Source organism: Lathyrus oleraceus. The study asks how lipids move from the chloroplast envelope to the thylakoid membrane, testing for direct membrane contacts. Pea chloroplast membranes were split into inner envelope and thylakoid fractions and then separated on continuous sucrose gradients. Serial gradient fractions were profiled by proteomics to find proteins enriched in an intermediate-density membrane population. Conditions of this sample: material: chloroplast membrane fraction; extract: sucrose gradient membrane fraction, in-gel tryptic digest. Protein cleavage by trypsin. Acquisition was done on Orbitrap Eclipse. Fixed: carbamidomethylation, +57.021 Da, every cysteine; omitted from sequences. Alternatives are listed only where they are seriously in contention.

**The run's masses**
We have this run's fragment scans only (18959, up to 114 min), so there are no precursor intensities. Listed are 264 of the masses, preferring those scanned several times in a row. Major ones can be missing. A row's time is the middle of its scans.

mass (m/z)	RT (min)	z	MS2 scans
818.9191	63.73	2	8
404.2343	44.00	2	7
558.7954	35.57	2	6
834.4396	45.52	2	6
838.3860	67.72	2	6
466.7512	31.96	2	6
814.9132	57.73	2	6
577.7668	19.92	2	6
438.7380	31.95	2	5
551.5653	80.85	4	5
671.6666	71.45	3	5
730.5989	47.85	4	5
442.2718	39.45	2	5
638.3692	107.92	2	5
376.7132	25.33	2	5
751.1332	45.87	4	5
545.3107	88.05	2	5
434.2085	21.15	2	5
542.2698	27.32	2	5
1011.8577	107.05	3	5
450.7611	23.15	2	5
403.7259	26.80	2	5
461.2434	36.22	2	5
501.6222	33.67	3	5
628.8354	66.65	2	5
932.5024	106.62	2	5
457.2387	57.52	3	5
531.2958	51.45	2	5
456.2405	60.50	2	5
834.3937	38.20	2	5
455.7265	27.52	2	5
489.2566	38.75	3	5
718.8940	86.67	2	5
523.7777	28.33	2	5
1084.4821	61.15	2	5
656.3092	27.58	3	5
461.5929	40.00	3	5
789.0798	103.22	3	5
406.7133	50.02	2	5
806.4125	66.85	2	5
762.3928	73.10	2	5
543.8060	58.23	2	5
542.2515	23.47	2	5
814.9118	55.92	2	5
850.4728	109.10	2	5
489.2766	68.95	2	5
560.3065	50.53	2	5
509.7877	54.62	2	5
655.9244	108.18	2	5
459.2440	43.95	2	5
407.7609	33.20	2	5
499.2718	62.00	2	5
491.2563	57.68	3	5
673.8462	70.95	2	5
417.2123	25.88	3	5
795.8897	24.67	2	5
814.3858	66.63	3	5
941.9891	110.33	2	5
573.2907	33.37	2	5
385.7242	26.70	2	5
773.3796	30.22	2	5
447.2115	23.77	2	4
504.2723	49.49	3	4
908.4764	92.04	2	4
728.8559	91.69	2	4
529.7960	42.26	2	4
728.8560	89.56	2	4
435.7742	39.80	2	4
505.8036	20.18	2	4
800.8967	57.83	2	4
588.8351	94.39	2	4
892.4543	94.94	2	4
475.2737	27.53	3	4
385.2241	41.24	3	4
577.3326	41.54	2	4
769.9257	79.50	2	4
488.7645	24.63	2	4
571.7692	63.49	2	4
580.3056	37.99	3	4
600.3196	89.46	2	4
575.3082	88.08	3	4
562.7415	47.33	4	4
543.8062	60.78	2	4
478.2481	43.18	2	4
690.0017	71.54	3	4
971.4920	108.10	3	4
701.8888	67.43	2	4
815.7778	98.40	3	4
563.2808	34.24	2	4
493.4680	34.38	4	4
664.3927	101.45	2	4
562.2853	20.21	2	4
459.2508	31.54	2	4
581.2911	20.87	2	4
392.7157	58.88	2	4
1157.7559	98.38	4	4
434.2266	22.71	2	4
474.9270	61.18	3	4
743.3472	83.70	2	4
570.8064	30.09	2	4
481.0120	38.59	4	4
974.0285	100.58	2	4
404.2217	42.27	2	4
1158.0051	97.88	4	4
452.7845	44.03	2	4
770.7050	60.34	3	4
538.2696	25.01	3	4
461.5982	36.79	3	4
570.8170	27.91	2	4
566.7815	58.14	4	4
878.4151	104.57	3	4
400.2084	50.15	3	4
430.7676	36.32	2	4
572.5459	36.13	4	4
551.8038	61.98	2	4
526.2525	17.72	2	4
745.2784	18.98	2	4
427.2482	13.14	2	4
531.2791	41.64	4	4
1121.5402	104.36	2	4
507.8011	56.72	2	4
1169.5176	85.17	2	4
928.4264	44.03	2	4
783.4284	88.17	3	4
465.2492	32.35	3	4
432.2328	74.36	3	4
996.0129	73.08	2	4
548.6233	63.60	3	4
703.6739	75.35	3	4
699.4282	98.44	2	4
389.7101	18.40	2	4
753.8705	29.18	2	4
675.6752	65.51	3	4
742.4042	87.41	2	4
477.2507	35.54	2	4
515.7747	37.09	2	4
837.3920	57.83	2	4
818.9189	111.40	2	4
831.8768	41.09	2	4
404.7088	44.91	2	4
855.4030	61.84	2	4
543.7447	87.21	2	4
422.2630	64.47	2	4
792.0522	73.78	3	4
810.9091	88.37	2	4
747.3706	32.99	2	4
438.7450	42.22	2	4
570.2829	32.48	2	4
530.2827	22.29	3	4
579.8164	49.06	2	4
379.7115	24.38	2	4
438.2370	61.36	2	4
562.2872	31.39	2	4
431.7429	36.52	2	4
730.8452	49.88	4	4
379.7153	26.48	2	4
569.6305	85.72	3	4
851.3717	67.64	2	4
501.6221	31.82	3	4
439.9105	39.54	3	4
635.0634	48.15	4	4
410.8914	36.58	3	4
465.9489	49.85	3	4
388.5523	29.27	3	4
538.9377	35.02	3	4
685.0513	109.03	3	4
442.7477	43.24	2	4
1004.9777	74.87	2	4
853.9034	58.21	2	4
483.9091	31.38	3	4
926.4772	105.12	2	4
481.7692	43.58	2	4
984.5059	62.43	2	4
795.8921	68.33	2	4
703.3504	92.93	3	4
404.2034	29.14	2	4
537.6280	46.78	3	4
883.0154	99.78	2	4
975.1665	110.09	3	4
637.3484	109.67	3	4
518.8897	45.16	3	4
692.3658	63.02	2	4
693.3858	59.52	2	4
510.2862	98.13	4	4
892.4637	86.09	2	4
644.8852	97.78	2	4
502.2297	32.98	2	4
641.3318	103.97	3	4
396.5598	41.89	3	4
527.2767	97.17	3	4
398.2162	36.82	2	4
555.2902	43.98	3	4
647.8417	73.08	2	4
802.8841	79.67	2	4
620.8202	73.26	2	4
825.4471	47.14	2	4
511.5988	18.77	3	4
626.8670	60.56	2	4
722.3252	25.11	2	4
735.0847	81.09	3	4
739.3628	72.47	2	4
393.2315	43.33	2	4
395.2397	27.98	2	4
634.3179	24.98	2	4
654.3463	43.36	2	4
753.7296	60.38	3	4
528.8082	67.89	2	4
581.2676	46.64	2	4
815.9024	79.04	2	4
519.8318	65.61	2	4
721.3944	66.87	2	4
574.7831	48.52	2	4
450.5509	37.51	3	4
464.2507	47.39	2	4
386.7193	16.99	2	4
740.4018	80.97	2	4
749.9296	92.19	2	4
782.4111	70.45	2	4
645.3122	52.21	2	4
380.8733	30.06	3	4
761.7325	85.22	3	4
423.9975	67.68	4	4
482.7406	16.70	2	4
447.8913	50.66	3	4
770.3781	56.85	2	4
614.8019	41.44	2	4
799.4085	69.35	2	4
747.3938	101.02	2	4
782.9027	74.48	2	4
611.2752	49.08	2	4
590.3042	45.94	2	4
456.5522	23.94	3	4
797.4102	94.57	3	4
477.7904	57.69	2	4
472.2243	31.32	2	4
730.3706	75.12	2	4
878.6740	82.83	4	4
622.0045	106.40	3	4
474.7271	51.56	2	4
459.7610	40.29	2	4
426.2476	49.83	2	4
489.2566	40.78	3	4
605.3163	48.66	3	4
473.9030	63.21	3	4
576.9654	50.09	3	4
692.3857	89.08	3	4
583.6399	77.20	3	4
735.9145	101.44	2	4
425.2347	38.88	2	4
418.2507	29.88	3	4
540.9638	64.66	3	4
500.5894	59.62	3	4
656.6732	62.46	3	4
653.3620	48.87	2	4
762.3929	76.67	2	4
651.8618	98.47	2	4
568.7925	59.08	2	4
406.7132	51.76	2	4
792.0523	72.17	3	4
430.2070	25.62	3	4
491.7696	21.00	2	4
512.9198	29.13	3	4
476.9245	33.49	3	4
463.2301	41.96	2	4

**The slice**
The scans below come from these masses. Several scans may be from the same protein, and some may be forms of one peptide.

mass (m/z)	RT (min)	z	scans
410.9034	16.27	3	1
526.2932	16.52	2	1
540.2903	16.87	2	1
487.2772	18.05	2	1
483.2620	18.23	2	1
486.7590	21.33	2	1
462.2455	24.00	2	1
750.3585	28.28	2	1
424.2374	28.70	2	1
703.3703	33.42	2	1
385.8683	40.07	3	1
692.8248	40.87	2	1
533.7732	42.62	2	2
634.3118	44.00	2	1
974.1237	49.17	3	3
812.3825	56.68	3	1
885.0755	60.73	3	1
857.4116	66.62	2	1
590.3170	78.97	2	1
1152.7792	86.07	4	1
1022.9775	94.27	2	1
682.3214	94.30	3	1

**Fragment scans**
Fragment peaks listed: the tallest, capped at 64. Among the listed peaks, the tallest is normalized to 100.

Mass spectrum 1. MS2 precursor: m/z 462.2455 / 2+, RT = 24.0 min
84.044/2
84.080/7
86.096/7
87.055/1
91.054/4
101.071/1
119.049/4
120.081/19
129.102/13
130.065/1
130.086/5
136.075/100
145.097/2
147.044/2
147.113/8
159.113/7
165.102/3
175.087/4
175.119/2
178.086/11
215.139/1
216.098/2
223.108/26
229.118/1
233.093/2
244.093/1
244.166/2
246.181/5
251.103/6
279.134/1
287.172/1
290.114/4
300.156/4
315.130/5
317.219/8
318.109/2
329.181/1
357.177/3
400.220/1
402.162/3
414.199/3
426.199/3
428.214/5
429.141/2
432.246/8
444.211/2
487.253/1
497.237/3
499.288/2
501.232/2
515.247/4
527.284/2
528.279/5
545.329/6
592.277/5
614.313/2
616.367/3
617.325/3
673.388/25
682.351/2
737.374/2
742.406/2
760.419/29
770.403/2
Top candidate: YSGAIDAVK
Est. probability: 99%
Source protein: Mitochondrial carnitine/acylcarnitine carrier-like protein (KIW84_023946, A0A9D5B751)
Fragment matches:
imm(K-NH3): 84.080
imm(L/I): 86.096
y1-H2O: 129.102
y1-NH3: 130.086
imm(Y): 136.075
y1: 147.113
int. SGA: 216.098
a2: 223.108
int. ID: 229.118
b2-H2O: 233.093
y2: 246.181
b2: 251.103
b3-H2O: 290.114
int. AID: 300.156
y3: 317.219
int. SGAI: 329.181
int. GAID: 357.177
y4: 432.246
y5: 545.329
y6: 616.367
y7: 673.388
y8-H2O: 742.406
y8: 760.419

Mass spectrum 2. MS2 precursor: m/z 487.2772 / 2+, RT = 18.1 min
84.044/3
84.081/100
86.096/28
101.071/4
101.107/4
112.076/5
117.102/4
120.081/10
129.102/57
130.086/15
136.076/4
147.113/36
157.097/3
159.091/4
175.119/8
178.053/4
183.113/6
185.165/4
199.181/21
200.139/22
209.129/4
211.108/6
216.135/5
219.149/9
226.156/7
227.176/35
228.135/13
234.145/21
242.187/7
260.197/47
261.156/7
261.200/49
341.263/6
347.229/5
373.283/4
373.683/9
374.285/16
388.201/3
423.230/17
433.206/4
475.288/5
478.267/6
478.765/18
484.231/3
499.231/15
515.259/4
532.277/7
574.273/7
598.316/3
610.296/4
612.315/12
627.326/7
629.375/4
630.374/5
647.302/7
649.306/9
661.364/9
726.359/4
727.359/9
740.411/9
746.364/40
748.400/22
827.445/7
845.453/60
Top candidate: KPSWQISK
Est. probability: 99%
Source protein: ATP-dependent Clp protease proteolytic subunit (clpP, A0A0F6NG99)
Fragment matches:
imm(Q-NH3): 84.044
imm(K-NH3): 84.081
imm(L/I): 86.096
imm(Q): 101.071
a1: 101.107
y1-H2O: 129.102
y1-NH3: 130.086
y1: 147.113
imm(W): 159.091
b2-NH3: 209.129
y2-H2O: 216.135
b2: 226.156
y2: 234.145
y3: 347.229
y7^2: 423.230
y4: 475.288
parent-H2O^2: 478.267
parent-NH3^2: 478.765
int. PSWQ: 499.231
int. SWQI: 515.259
b5-NH3: 610.296
int. PSWQI: 612.315
b5: 627.326
y5: 661.364
b6: 740.411
y6: 748.400
b7: 827.445
y7: 845.453
Likely interfering peptide: VQVDVGDNK (2+, m/z 487.25): b2 228.135, y2 261.156, y4 433.206, b6 598.316, y6 647.302, y7 746.364

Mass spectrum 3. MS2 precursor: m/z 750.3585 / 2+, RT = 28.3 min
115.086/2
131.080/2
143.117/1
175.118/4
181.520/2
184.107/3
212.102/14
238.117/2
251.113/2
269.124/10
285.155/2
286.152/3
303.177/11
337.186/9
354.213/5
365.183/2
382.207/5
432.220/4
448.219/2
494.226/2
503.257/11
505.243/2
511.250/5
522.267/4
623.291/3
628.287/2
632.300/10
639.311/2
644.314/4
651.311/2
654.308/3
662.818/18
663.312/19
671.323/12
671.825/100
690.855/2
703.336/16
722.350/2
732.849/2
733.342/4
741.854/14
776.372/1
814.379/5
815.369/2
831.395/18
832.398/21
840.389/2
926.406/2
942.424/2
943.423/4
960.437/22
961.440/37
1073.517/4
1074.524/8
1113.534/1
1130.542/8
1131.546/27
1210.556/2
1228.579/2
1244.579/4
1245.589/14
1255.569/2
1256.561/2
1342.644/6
Top candidate: GTPNGLEQAEAEQR
Est. probability: 99%
Source protein: Thioredoxin domain-containing protein (KIW84_063695, A0A9D4W8A5)
Fragment matches:
a2: 131.080
y1: 175.118
b3-H2O: 238.117
int. PNG: 269.124
int. NGL: 285.155
y2-NH3: 286.152
y2: 303.177
int. PNGL: 382.207
y3: 432.220
y4: 503.257
int. PNGLE: 511.250
b6-H2O: 522.267
y5: 632.300
int. PNGLEQ: 639.311
b7-H2O: 651.311
y12^2: 671.323
y6: 703.336
y7: 831.395
y8-H2O: 942.424
y8: 960.437
y9: 1073.517
y10: 1130.542
y11: 1244.579

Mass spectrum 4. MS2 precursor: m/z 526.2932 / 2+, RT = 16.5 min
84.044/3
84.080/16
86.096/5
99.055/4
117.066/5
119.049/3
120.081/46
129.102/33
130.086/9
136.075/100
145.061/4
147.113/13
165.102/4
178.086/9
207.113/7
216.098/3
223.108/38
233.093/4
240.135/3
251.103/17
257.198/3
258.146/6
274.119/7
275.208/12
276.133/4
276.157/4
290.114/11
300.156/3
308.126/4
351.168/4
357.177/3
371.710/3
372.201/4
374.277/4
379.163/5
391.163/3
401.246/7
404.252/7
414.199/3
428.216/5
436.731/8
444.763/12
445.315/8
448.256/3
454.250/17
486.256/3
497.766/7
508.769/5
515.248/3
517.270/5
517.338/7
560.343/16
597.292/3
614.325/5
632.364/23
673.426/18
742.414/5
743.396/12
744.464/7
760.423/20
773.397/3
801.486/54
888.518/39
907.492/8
Compared with scan 1, this peptide measures about 128.10 Da heavier. Shared peaks include that scan's b2 and y1. Moved by the same mass: scan 1's y2 to 374.277 (y3 here), y3 to 445.315 (y4 here), y4 to 560.343 (y5 here), y5 to 673.426 (y6 here), y6 to 744.464 (y7 here).
Top candidate: YSGAIDAVKK
Est. probability: 99%
Source protein: Mitochondrial carnitine/acylcarnitine carrier-like protein (KIW84_023946, A0A9D5B751)
Fragment matches:
imm(K-NH3): 84.080
imm(L/I): 86.096
y1-H2O: 129.102
y1-NH3: 130.086
imm(Y): 136.075
y1: 147.113
int. SGA: 216.098
a2: 223.108
b2-H2O: 233.093
b2: 251.103
y2-H2O: 257.198
y2: 275.208
b3-H2O: 290.114
int. AID: 300.156
b3: 308.126
a4: 351.168
int. GAID: 357.177
y3: 374.277
b4: 379.163
y8^2: 401.246
y9^2: 444.763
y4: 445.315
y5: 560.343
y6: 673.426
y7: 744.464
y8: 801.486
y9: 888.518
Likely interfering peptide: GSFQDLKEK (2+, m/z 526.27): b2 145.061, y2 276.157, y3 404.252, y4 517.338, y5 632.364, y6 760.423, y7 907.492

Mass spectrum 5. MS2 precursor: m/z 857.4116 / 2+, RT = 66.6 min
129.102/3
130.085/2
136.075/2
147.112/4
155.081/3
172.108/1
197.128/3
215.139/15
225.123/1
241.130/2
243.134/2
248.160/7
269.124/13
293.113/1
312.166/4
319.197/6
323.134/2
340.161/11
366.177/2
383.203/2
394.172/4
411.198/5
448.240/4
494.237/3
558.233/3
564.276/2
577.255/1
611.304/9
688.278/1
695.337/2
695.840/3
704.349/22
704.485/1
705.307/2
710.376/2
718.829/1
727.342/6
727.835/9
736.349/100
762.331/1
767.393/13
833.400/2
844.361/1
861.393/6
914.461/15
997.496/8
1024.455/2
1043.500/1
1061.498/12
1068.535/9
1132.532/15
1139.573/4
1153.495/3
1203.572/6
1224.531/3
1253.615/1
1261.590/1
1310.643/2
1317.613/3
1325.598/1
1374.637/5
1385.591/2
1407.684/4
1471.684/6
Top candidate: EIPGNAAM[Oxidation]FGVYEATK
Est. probability: 99%
Source protein: Mitochondrial carnitine/acylcarnitine carrier-like protein (KIW84_023946, A0A9D5B751)
Fragment matches:
y1-H2O: 129.102
y1-NH3: 130.085
imm(Y): 136.075
y1: 147.112
int. PG: 155.081
a2: 215.139
b2-H2O: 225.123
b2: 243.134
y2: 248.160
int. PGN: 269.124
int. YE: 293.113
y3: 319.197
int. PGNA: 340.161
int. PGNAA: 411.198
y4: 448.240
int. PGNAAM[Oxidation]: 558.233
b6-H2O: 564.276
y5: 611.304
y14-CH4SO^2: 704.349
y6: 710.376
y14-H2O^2: 727.342
y14-NH3^2: 727.835
y14^2: 736.349
y7: 767.393
y8: 914.461
y9-CH4SO: 997.496
y9: 1061.498
y10-CH4SO: 1068.535
y10: 1132.532
y11-CH4SO: 1139.573
y11: 1203.572
y12-CH4SO: 1253.615
y13-CH4SO: 1310.643
y12: 1317.613
y13: 1374.637
y14-CH4SO: 1407.684
y14: 1471.684

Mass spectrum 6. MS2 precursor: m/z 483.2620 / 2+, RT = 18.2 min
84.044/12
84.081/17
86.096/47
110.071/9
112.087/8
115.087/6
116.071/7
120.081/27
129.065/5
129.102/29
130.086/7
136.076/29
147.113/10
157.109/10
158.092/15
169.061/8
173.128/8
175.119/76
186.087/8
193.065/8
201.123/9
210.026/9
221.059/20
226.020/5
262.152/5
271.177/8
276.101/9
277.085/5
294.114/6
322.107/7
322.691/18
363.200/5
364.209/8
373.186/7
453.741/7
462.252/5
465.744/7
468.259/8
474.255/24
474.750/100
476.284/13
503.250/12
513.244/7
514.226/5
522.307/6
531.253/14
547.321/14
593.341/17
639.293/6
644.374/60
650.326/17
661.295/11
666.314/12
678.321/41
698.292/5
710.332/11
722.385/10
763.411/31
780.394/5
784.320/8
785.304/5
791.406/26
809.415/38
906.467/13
Top candidate: RSEASFLR
Est. probability: 99%
Source protein: Tic22-like family protein (KIW84_012783, A0A9D5BIU7)
Fragment matches:
imm(E-H2O): 84.044
imm(L/I): 86.096
imm(R-NH3): 112.087
imm(F): 120.081
y1-H2O: 157.109
y1-NH3: 158.092
y1: 175.119
y2-NH3: 271.177
b3: 373.186
parent-H2O^2: 474.255
parent-NH3^2: 474.750
b5-H2O: 513.244
b5-NH3: 514.226
y4: 522.307
b5: 531.253
y5: 593.341
a6: 650.326
b6-NH3: 661.295
b6: 678.321
y6: 722.385
a7: 763.411
b7: 791.406
y7: 809.415

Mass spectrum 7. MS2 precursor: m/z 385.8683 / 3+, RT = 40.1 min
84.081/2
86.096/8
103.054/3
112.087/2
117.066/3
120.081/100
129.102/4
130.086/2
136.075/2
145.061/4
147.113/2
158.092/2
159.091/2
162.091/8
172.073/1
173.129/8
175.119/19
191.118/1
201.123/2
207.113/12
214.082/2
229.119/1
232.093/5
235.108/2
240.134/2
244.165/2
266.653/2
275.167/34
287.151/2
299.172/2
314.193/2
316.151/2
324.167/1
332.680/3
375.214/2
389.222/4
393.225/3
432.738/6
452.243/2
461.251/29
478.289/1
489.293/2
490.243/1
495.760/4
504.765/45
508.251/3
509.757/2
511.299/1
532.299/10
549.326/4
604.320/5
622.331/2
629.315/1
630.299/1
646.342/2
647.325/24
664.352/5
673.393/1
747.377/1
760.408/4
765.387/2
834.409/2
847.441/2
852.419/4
Top candidate: FSGSIDAFRR
Est. probability: 99%
Source protein: Mitochondrial carnitine/acylcarnitine carrier-like protein (KIW84_023946, A0A9D5B751)
Fragment matches:
imm(L/I): 86.096
imm(R-NH3): 112.087
int. SG-CO: 117.066
imm(F): 120.081
int. SG: 145.061
y1-NH3: 158.092
int. SI-CO: 173.129
y1: 175.119
int. SI: 201.123
a2: 207.113
int. SGS-H2O: 214.082
int. ID: 229.119
int. SGS: 232.093
b2: 235.108
y4-NH3^2: 266.653
y4^2: 275.167
y2-NH3: 314.193
int. SID: 316.151
y5-NH3^2: 324.167
y5^2: 332.680
int. AFR: 375.214
y6^2: 389.222
y7^2: 432.738
y8-H2O^2: 452.243
y8^2: 461.251
y3: 478.289
int. DAFR: 490.243
y9-H2O^2: 495.760
y9^2: 504.765
y4-NH3: 532.299
y4: 549.326
y5-H2O: 646.342
y5-NH3: 647.325
y5: 664.352
y6-NH3: 760.408
y7-NH3: 847.441

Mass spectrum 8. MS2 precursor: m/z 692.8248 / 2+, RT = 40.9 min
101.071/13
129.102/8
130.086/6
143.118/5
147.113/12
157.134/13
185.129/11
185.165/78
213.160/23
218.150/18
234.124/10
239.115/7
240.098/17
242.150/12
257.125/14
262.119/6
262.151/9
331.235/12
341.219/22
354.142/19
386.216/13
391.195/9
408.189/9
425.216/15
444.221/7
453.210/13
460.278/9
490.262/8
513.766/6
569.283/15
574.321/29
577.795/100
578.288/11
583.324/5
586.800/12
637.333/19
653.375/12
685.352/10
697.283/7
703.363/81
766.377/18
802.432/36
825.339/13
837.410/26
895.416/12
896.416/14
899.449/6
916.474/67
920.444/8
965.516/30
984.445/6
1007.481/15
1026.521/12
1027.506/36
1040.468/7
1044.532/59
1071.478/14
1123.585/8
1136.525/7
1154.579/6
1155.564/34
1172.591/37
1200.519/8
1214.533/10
Top candidate: LAESM[Oxidation]AEFVESR
Est. probability: 90%
Source protein: Dolichyl-diphosphooligosaccharide--protein glycosyltransferase subunit 3B (KIW84_065677, A0A9D4WG49)
Fragment matches:
a2: 157.134
b2: 185.129
y2: 262.151
y3: 391.195
y4: 490.262
y5: 637.333
y6: 766.377
y7: 837.410
y8-CH4SO: 920.444
y8: 984.445
y9-CH4SO: 1007.481
y9: 1071.478
y10-CH4SO: 1136.525
y10: 1200.519
Likely interfering peptide: VIQQNVENELAK (2+, m/z 692.88): y1 147.113, b2 213.160, y2 218.150, y3 331.235, b3 341.219, y4 460.278, y5 574.321, b5 583.324, y6 703.363, y7 802.432, y8 916.474, y9 1044.532, y10 1172.591

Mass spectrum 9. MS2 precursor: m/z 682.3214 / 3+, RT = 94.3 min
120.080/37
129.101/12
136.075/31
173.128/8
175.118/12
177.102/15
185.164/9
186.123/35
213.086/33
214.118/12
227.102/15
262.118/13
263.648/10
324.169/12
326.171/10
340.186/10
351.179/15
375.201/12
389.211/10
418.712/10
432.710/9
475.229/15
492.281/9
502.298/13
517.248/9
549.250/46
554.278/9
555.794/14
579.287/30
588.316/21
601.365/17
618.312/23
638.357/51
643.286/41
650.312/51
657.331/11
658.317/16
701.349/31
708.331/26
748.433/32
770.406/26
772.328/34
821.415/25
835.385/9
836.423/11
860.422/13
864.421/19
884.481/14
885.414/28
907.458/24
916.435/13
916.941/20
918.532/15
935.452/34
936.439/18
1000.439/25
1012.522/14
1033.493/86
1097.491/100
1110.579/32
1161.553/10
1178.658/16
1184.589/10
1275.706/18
Top candidate: NVFNLCSLPDLEGM[Oxidation]TYR
Est. probability: 99%
Source protein: RCK N-terminal domain-containing protein (KIW84_063574, A0A9D4W978)
Fragment matches:
imm(F): 120.080
imm(Y): 136.075
y1: 175.118
a2: 186.123
b2: 214.118
int. LPD: 326.171
int. FNL: 375.201
b4: 475.229
y9-CH4SO^2: 517.248
y9^2: 549.250
y5-CH4SO: 579.287
b5: 588.316
y5: 643.286
y6-CH4SO: 708.331
y6: 772.328
y7-CH4SO: 821.415
y7: 885.414
y8-CH4SO: 936.439
y8: 1000.439
y9-CH4SO: 1033.493
y9: 1097.491

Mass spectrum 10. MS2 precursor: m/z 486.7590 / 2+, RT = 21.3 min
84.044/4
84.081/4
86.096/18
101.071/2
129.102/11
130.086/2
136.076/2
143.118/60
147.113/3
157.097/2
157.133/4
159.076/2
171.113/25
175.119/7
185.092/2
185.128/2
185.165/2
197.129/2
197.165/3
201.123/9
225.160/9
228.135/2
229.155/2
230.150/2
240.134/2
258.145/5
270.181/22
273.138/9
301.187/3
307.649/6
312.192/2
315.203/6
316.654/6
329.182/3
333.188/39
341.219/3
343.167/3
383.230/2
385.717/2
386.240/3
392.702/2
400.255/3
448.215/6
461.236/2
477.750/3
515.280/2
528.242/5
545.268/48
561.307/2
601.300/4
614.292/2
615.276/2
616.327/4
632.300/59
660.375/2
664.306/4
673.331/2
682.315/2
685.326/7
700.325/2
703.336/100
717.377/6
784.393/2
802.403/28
Top candidate: GLVASPDGTR
Est. probability: 99%
Source protein: Porphobilinogen deaminase, chloroplastic (HEMC, Q43082)
Fragment matches:
imm(L/I): 86.096
a2: 143.118
int. SP-CO: 157.097
int. AS: 159.076
b2: 171.113
y1: 175.119
int. SP: 185.092
int. VAS-H2O: 240.134
int. VAS: 258.145
b3: 270.181
y5^2: 273.138
y6-H2O^2: 307.649
y6^2: 316.654
y3: 333.188
b4: 341.219
y7-H2O^2: 343.167
y8-H2O^2: 392.702
y4: 448.215
parent-H2O^2: 477.750
y5-NH3: 528.242
y5: 545.268
y6-H2O: 614.292
y6-NH3: 615.276
y6: 632.300
y7-H2O: 685.326
y7: 703.336
y8-H2O: 784.393
y8: 802.403

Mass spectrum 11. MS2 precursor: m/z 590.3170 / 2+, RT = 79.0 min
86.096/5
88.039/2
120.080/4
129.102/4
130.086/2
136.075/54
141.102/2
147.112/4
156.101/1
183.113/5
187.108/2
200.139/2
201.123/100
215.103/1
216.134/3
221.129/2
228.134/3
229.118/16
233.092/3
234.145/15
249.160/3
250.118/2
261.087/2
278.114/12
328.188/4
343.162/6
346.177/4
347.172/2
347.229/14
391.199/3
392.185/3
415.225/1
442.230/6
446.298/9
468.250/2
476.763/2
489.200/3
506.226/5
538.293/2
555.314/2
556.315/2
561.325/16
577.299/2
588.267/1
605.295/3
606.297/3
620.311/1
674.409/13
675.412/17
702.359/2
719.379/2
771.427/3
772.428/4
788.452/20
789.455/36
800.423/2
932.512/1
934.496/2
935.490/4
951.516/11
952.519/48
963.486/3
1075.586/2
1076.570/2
Top candidate: DLYNIDVLSK
Est. probability: 99%
Source protein: RCK N-terminal domain-containing protein (KIW84_063574, A0A9D4W978)
Fragment matches:
imm(L/I): 86.096
a1: 88.039
y1-H2O: 129.102
y1-NH3: 130.086
imm(Y): 136.075
y1: 147.112
int. DV-CO: 187.108
int. NI-CO: 200.139
a2: 201.123
int. DV: 215.103
y2-H2O: 216.134
int. NI: 228.134
b2: 229.118
y2: 234.145
int. YN-CO: 250.118
int. YN: 278.114
int. IDV: 328.188
int. NID: 343.162
y3: 347.229
int. LYN: 391.199
b3: 392.185
int. NIDV: 442.230
y4: 446.298
b4-NH3: 489.200
b4: 506.226
y5: 561.325
y6: 674.409
y7-NH3: 771.427
y7: 788.452
y8-NH3: 934.496
y8: 951.516

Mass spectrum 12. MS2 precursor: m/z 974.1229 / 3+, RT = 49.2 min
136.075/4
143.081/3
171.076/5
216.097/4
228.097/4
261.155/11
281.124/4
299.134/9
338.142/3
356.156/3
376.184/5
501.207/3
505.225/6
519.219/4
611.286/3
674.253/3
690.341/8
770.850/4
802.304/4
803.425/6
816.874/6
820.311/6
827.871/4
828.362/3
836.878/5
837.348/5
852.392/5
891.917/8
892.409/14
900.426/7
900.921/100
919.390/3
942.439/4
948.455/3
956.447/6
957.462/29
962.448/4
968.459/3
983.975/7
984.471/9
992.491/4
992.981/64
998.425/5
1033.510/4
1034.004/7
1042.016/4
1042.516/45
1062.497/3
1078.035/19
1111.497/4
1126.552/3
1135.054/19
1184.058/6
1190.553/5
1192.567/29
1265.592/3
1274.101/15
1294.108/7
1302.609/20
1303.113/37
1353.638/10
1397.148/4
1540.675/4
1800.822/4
Top candidate: GASTGYDNAVALPAGGRGDEEELGKEN[Deamidated]NK
Est. probability: 90%
Other candidates: GASTGYDNAVALPAGGRGDEEELGKENN[Deamidated]K (10%)
Localization is not certain.
Source protein: Oxygen-evolving enhancer protein 1, chloroplastic (PSBO, P14226)
Fragment matches for the first candidate:
imm(Y): 136.075
b3: 216.097
y2: 261.155
b4-H2O: 299.134
b5-H2O: 356.156
y3: 376.184
y4: 505.225
b6-H2O: 519.219
y6: 690.341
y7: 803.425
y15^2: 816.874
b9-NH3: 820.311
y16^2: 852.392
y17-H2O^2: 891.917
y17-NH3^2: 892.409
y17^2: 900.921
y18-H2O^2: 948.455
y18^2: 957.462
y19-H2O^2: 983.975
y19-NH3^2: 984.471
y19^2: 992.981
y20-H2O^2: 1033.510
y20-NH3^2: 1034.004
y20^2: 1042.516
y21^2: 1078.035
y22-NH3^2: 1126.552
y22^2: 1135.054
y23-NH3^2: 1184.058
y10: 1190.553
y23^2: 1192.567
y24-NH3^2: 1265.592
y24^2: 1274.101
y25-NH3^2: 1294.108
y25^2: 1302.609
y25^2+i: 1303.113
y17: 1800.822

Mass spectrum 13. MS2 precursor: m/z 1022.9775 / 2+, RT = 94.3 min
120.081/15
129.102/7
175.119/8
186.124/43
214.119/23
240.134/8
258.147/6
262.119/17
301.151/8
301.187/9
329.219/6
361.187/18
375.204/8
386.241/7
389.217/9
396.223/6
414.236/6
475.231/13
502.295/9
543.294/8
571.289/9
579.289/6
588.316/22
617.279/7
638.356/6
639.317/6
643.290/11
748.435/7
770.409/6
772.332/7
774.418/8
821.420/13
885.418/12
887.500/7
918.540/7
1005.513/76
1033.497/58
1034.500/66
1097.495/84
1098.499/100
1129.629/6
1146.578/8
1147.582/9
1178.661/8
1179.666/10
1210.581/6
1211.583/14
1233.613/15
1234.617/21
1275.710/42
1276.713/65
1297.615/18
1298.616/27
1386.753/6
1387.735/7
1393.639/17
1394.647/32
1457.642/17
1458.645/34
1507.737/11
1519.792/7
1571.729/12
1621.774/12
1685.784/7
The same neutral mass as scan 9, at another charge and at about the same time. Shared peaks include scan 9's b2, b4, b5, y1, y5, y6, y7 and y9.
Top candidate: NVFNLCSLPDLEGM[Oxidation]TYR
Est. probability: 99%
Source protein: RCK N-terminal domain-containing protein (KIW84_063574, A0A9D4W978)
Fragment matches:
imm(F): 120.081
y1: 175.119
a2: 186.124
b2: 214.119
b3: 361.187
int. FNL: 375.204
b4: 475.231
b5-NH3: 571.289
y5-CH4SO: 579.289
b5: 588.316
y5: 643.290
y6: 772.332
y7-CH4SO: 821.420
y7: 885.418
y9-CH4SO: 1033.497
y9-CH4SO+i: 1034.500
y9: 1097.495
y9+i: 1098.499
y10-CH4SO: 1146.578
y10-CH4SO+i: 1147.582
y10: 1210.581
y11-CH4SO: 1233.613
y11-CH4SO+i: 1234.617
y11: 1297.615
y11+i: 1298.616
y12-CH4SO: 1393.639
y12: 1457.642

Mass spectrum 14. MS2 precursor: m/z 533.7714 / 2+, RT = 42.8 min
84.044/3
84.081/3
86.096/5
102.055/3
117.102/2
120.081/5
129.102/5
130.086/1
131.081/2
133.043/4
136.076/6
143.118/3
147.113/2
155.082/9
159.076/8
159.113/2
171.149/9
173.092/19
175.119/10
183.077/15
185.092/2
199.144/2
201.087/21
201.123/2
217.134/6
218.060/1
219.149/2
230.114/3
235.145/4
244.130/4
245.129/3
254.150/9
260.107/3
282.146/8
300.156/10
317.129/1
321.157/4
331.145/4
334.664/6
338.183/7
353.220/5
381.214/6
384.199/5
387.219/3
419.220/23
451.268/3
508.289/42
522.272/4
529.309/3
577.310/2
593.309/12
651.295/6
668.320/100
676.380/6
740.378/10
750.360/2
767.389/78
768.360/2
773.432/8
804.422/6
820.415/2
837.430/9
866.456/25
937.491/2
Top candidate: EAVVCGLYR
Est. probability: 99%
Source protein: RCK N-terminal domain-containing protein (KIW84_063574, A0A9D4W978)
Fragment matches:
imm(E-H2O): 84.044
imm(L/I): 86.096
a1: 102.055
imm(C(cam)): 133.043
imm(Y): 136.076
int. VV-CO: 171.149
a2: 173.092
y1: 175.119
b2-H2O: 183.077
int. VV: 199.144
b2: 201.087
int. CG: 218.060
int. VC: 260.107
b3-H2O: 282.146
b3: 300.156
int. VCG: 317.129
y2-NH3: 321.157
int. CGL: 331.145
y5^2: 334.664
y2: 338.183
b4-H2O: 381.214
y6^2: 384.199
y3: 451.268
y4: 508.289
y5-NH3: 651.295
y5: 668.320
y6-NH3: 750.360
y6: 767.389
y7: 866.456
y8: 937.491

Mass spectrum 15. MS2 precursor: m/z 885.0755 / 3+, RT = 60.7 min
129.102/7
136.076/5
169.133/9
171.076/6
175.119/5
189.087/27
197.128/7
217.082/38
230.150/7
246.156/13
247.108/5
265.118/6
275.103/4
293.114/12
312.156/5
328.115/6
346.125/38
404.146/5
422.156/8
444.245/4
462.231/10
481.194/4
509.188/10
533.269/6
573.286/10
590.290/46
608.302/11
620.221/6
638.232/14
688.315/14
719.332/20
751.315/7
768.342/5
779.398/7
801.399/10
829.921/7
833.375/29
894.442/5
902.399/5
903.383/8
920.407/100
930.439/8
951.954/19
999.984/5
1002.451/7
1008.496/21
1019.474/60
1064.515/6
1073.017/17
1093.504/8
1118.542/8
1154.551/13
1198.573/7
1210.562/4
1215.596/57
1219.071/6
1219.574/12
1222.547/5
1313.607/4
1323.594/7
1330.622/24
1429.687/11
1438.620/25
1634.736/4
Top candidate: SEEYEIDETKVDPVVSNEGASEAR
Est. probability: 99%
Source protein: Ascorbate transporter (KIW84_033599, A0A9D4XX09)
Fragment matches:
imm(Y): 136.076
int. PV-CO: 169.133
y1: 175.119
a2: 189.087
int. PV: 197.128
b2: 217.082
int. TK: 230.150
y2: 246.156
int. EY-CO: 265.118
int. EY-H2O: 275.103
int. EY: 293.114
int. VDP: 312.156
b3-H2O: 328.115
b3: 346.125
int. EEY-H2O: 404.146
int. EEY: 422.156
int. TKVD: 444.245
y4: 462.231
a4: 481.194
b4: 509.188
y5: 533.269
y6: 590.290
y12^2: 608.302
b5-H2O: 620.221
b5: 638.232
y7: 719.332
b6: 751.315
b13^2: 768.342
y15^2: 779.398
y16^2: 829.921
y8: 833.375
y17^2: 894.442
y9-H2O: 902.399
y9-NH3: 903.383
y9: 920.407
y18^2: 951.954
y19-NH3^2: 999.984
y10-NH3: 1002.451
y19^2: 1008.496
y10: 1019.474
y20-NH3^2: 1064.515
y20^2: 1073.017
y11: 1118.542
y21^2: 1154.551
y12-NH3: 1198.573
y22-NH3^2: 1210.562
y12: 1215.596
y22^2: 1219.071
y22^2+i: 1219.574
y13-NH3: 1313.607
b11: 1323.594
y13: 1330.622
y14: 1429.687
b12: 1438.620
b14: 1634.736

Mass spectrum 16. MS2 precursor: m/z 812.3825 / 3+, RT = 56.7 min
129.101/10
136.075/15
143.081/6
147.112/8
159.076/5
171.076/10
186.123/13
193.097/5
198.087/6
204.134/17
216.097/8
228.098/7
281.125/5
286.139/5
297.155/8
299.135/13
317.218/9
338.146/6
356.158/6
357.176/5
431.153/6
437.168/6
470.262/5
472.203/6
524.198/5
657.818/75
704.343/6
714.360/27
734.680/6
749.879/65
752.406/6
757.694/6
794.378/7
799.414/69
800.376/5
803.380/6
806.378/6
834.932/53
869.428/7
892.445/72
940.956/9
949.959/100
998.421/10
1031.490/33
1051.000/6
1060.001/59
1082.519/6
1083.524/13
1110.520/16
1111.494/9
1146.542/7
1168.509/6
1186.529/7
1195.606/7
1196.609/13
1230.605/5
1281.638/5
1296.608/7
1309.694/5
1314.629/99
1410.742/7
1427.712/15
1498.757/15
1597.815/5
Against scan 12, this peptide measures about 485.22 Da lighter. Recurring here: scan 12's b3. Moved by the same mass, divided by the ion's charge: scan 12's y22^2 to 892.445 (y18^2 here), y23^2 to 949.959 (y19^2 here), y24^2 to 1031.490 (y20^2 here), y25^2 to 1060.001 (y21^2 here).
Top candidate: GASTGYDN[Deamidated]AVALPAGGRGDEEELGK
Est. probability: 99%
Source protein: Oxygen-evolving enhancer protein 1, chloroplastic (PSBO, P14226)
Fragment matches:
y1-H2O: 129.101
imm(Y): 136.075
y1: 147.112
int. AS: 159.076
y2-H2O: 186.123
b3-H2O: 198.087
y2: 204.134
b3: 216.097
int. N[Deamidated]AV: 286.139
b4-H2O: 299.135
y3: 317.218
b5-H2O: 356.158
int. N[Deamidated]AVA: 357.176
int. TGYD: 437.168
y13^2: 657.818
y6: 704.343
y14^2: 714.360
y15^2: 749.879
y16^2: 799.414
b18-NH3^2: 800.376
parent-H2O^3: 806.378
y17^2: 834.932
y18^2: 892.445
y19-H2O^2: 940.956
y19^2: 949.959
y20^2: 1031.490
y21-H2O^2: 1051.000
y21^2: 1060.001
y22^2: 1110.520
y11: 1146.542
y13-H2O: 1296.608
y13: 1314.629
y14: 1427.712
y15: 1498.757
y16: 1597.815

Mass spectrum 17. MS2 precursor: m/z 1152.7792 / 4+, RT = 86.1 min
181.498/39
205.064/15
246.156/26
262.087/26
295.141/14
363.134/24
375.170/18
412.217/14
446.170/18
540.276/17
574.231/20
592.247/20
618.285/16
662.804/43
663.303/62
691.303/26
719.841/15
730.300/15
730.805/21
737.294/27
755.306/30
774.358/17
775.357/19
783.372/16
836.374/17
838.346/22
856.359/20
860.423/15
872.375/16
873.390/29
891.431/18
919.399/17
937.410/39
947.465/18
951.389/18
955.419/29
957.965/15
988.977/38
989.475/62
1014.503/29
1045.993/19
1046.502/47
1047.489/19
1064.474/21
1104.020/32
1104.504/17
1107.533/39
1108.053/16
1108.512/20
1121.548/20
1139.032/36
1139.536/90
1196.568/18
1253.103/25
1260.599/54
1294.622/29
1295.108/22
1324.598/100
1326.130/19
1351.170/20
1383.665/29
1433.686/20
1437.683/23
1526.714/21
Top candidate: no confident match

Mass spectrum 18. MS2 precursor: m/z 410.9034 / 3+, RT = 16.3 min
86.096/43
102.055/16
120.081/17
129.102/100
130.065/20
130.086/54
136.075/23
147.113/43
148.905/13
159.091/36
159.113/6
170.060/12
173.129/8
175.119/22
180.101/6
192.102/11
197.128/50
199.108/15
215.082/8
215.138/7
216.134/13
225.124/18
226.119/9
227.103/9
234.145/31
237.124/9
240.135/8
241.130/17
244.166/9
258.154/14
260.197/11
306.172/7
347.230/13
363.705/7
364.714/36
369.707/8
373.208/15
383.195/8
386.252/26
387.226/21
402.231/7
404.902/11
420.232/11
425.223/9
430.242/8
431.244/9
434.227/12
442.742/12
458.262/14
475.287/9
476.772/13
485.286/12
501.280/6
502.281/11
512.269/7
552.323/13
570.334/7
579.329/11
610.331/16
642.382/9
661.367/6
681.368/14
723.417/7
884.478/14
Against scan 2, this peptide measures about 257.15 Da heavier. Shared peaks include scan 2's y1, y2, y3, y4 and y5. Shifted by that mass: that scan's b5 to 884.478 (b7 here).
Top candidate: TRKPSWQISK
Est. probability: 99%
Source protein: ATP-dependent Clp protease proteolytic subunit (clpP, A0A0F6NG99)
Fragment matches:
imm(L/I): 86.096
y1-H2O: 129.102
y1-NH3: 130.086
y1: 147.113
imm(W): 159.091
y2-H2O: 216.134
y2: 234.145
b2-NH3: 241.130
b2: 258.154
y3: 347.230
b6-H2O^2: 369.707
b3: 386.252
parent-H2O^3: 404.902
b7-NH3^2: 434.227
b7^2: 442.742
y4-NH3: 458.262
y4: 475.287
b5-H2O: 552.323
b5: 570.334
y5: 661.367
b7: 884.478

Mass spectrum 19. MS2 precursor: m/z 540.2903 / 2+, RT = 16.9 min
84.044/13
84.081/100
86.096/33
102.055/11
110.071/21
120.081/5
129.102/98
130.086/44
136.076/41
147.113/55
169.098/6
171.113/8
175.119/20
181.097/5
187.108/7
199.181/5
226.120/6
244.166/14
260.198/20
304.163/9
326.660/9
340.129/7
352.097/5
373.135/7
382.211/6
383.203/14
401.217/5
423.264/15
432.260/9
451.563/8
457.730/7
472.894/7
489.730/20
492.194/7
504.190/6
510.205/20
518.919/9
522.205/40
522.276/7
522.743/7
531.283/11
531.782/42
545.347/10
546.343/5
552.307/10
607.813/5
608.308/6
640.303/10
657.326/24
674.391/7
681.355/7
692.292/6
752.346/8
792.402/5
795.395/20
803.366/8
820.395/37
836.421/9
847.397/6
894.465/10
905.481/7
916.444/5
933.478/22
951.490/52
Top candidate: KGVNEEYLK
Est. probability: 99%
Source protein: Tic22-like family protein (KIW84_012783, A0A9D5BIU7)
Fragment matches:
imm(E-H2O): 84.044
imm(K-NH3): 84.081
imm(L/I): 86.096
imm(E): 102.055
y1-H2O: 129.102
y1-NH3: 130.086
imm(Y): 136.076
y1: 147.113
b2-NH3: 169.098
y2: 260.198
b4-NH3: 382.211
y3: 423.264
parent-H2O^2: 531.283
parent-NH3^2: 531.782
y4: 552.307
b6-NH3: 640.303
b6: 657.326
y5: 681.355
y6: 795.395
b7-NH3: 803.366
b7: 820.395
y7: 894.465
a8: 905.481
b8-NH3: 916.444
b8: 933.478
y8: 951.490

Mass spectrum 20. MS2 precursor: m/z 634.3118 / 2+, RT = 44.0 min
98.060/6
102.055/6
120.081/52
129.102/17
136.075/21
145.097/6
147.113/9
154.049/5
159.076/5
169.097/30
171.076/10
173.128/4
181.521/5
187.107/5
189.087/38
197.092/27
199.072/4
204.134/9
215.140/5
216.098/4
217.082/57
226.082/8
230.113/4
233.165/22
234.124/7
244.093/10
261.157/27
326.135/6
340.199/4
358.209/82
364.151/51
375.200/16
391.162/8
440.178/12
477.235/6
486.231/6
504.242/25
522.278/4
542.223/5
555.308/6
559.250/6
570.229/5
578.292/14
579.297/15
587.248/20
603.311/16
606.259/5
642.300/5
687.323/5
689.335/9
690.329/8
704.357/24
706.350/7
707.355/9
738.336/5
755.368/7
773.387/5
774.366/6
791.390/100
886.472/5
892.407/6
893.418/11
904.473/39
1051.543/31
Top candidate: SEFLSTVENNK
Est. probability: 99%
Source protein: Puromycin-sensitive aminopeptidase (KIW84_070865, A0A9D4ZV57)
Fragment matches:
imm(E): 102.055
imm(F): 120.081
y1-H2O: 129.102
y1: 147.113
a2: 189.087
b2-H2O: 199.072
int. EN-CO: 216.098
b2: 217.082
int. EN-H2O: 226.082
int. EN: 244.093
y2: 261.157
b3: 364.151
y3: 375.200
b4: 477.235
y4-H2O: 486.231
y4: 504.242
y5: 603.311
y6: 704.357
y7-H2O: 773.387
y7-NH3: 774.366
y7: 791.390
y8-H2O: 886.472
b8: 893.418
y8: 904.473
y9: 1051.543

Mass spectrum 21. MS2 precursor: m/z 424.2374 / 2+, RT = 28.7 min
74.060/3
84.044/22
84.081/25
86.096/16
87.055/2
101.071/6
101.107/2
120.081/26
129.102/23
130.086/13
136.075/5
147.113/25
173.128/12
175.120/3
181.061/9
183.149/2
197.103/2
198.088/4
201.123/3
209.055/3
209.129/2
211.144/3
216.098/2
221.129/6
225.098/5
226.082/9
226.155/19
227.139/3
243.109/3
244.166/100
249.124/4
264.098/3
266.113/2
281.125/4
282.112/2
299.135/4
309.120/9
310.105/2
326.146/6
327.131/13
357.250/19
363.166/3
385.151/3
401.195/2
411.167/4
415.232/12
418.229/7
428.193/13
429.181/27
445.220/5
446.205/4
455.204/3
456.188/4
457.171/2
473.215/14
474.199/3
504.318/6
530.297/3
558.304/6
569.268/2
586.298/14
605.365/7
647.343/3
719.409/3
Top candidate: QNTFLPK
Est. probability: 99%
Source protein: Tic22-like family protein (KIW84_012783, A0A9D5BIU7)
Fragment matches:
imm(T): 74.060
imm(Q-NH3): 84.044
imm(K-NH3): 84.081
imm(L/I): 86.096
imm(N): 87.055
a1: 101.071
imm(K): 101.107
imm(F): 120.081
y1-H2O: 129.102
y1-NH3: 130.086
y1: 147.113
int. LP-CO: 183.149
int. NT-H2O: 198.088
int. LP: 211.144
int. NT: 216.098
int. TF-CO: 221.129
b2-H2O: 225.098
b2-NH3: 226.082
y2-H2O: 226.155
y2-NH3: 227.139
b2: 243.109
y2: 244.166
int. TF: 249.124
b3-H2O: 326.146
b3-NH3: 327.131
y3: 357.250
int. NTF: 363.166
parent-H2O^2: 415.232
b4-H2O: 473.215
b4-NH3: 474.199
y4: 504.318
b5-H2O: 586.298
y5: 605.365
y6: 719.409

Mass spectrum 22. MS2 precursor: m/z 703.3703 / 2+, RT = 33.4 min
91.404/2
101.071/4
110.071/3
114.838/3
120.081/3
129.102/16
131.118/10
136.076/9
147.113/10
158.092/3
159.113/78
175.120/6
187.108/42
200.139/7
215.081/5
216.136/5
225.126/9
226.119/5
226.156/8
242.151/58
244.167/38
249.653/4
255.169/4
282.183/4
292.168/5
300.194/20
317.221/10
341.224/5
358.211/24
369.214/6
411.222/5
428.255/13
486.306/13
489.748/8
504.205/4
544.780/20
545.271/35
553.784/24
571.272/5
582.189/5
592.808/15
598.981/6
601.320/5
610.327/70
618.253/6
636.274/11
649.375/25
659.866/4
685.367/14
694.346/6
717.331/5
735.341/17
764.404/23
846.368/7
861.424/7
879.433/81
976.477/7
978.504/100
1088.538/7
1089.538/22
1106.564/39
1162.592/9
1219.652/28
Top candidate: SVLQVDDYKNPK
Est. probability: 99%
Source protein: Mitochondrial carnitine/acylcarnitine carrier-like protein (KIW84_023946, A0A9D5B751)
Fragment matches:
imm(Q): 101.071
imm(Y): 136.076
y1: 147.113
a2: 159.113
b2: 187.108
y2-H2O: 226.156
int. LQ: 242.151
y2: 244.167
b3-H2O: 282.183
int. YK: 292.168
b3: 300.194
int. VLQ: 341.224
y3: 358.211
b4-NH3: 411.222
b4: 428.255
y4: 486.306
y8^2: 489.748
y9-H2O^2: 544.780
y9-NH3^2: 545.271
y9^2: 553.784
y10-H2O^2: 601.320
y10^2: 610.327
y5: 649.375
y11^2: 659.866
y6: 764.404
y7-H2O: 861.424
y7: 879.433
y8: 978.504
y9-H2O: 1088.538
y9-NH3: 1089.538
y9: 1106.564
b10: 1162.592
y10: 1219.652

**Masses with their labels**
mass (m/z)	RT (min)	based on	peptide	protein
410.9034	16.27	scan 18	TRKPSWQISK	clpP
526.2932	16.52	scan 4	YSGAIDAVKK	Mitochondrial carnitine/acylcarnitine carrier-like protein (A0A9D5B751)
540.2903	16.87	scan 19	KGVNEEYLK	Tic22-like family protein (A0A9D5BIU7)
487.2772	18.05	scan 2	KPSWQISK	clpP
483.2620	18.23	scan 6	RSEASFLR	Tic22-like family protein (A0A9D5BIU7)
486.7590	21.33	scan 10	GLVASPDGTR	HEMC
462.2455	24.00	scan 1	YSGAIDAVK	Mitochondrial carnitine/acylcarnitine carrier-like protein (A0A9D5B751)
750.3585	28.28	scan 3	GTPNGLEQAEAEQR	Thioredoxin domain-containing protein (A0A9D4W8A5)
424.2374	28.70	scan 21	QNTFLPK	Tic22-like family protein (A0A9D5BIU7)
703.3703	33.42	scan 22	SVLQVDDYKNPK	Mitochondrial carnitine/acylcarnitine carrier-like protein (A0A9D5B751)
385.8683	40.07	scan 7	FSGSIDAFRR	Mitochondrial carnitine/acylcarnitine carrier-like protein (A0A9D5B751)
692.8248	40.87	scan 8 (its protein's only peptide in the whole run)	LAESM[Oxidation]AEFVESR	Dolichyl-diphosphooligosaccharide--protein glycosyltransferase subunit 3B (A0A9D4WG49) (rests on one peptide)
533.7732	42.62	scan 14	EAVVCGLYR	RCK N-terminal domain-containing protein (A0A9D4W978)
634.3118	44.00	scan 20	SEFLSTVENNK	Puromycin-sensitive aminopeptidase (A0A9D4ZV57)
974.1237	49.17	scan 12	GASTGYDNAVALPAGGRGDEEELGKEN[Deamidated]NK (site uncertain)	PSBO
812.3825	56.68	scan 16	GASTGYDN[Deamidated]AVALPAGGRGDEEELGK	PSBO
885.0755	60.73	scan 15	SEEYEIDETKVDPVVSNEGASEAR	Ascorbate transporter (A0A9D4XX09)
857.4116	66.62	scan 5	EIPGNAAM[Oxidation]FGVYEATK	Mitochondrial carnitine/acylcarnitine carrier-like protein (A0A9D5B751)
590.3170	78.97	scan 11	DLYNIDVLSK	RCK N-terminal domain-containing protein (A0A9D4W978)
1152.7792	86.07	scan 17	no label	-
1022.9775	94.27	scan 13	NVFNLCSLPDLEGM[Oxidation]TYR	RCK N-terminal domain-containing protein (A0A9D4W978)
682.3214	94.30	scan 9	NVFNLCSLPDLEGM[Oxidation]TYR	RCK N-terminal domain-containing protein (A0A9D4W978)

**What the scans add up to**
- Scans 1, 4, 5, 7 and 22: 5 peptides of Mitochondrial carnitine/acylcarnitine carrier-like protein (KIW84_023946, A0A9D5B751). These scans cover residues 46-55, 181-196 and 236-257 of its 297 residues.
- Scans 2 and 18: 2 peptides of ATP-dependent Clp protease proteolytic subunit (clpP, A0A0F6NG99). These scans cover residues 162-171 of its 199 residues.
- Scans 6, 19 and 21: 3 peptides of Tic22-like family protein (KIW84_012783, A0A9D5BIU7). These scans cover residues 363-370 and 412-427 of its 508 residues.
- Scans 9, 11, 13 and 14: 3 peptides of RCK N-terminal domain-containing protein (KIW84_063574, A0A9D4W978). These scans cover residues 349-358, 467-483 and 491-499 of its 850 residues.
- Scans 12 and 16: 2 peptides of Oxygen-evolving enhancer protein 1, chloroplastic (PSBO, P14226). These scans cover residues 244-272 of its 329 residues.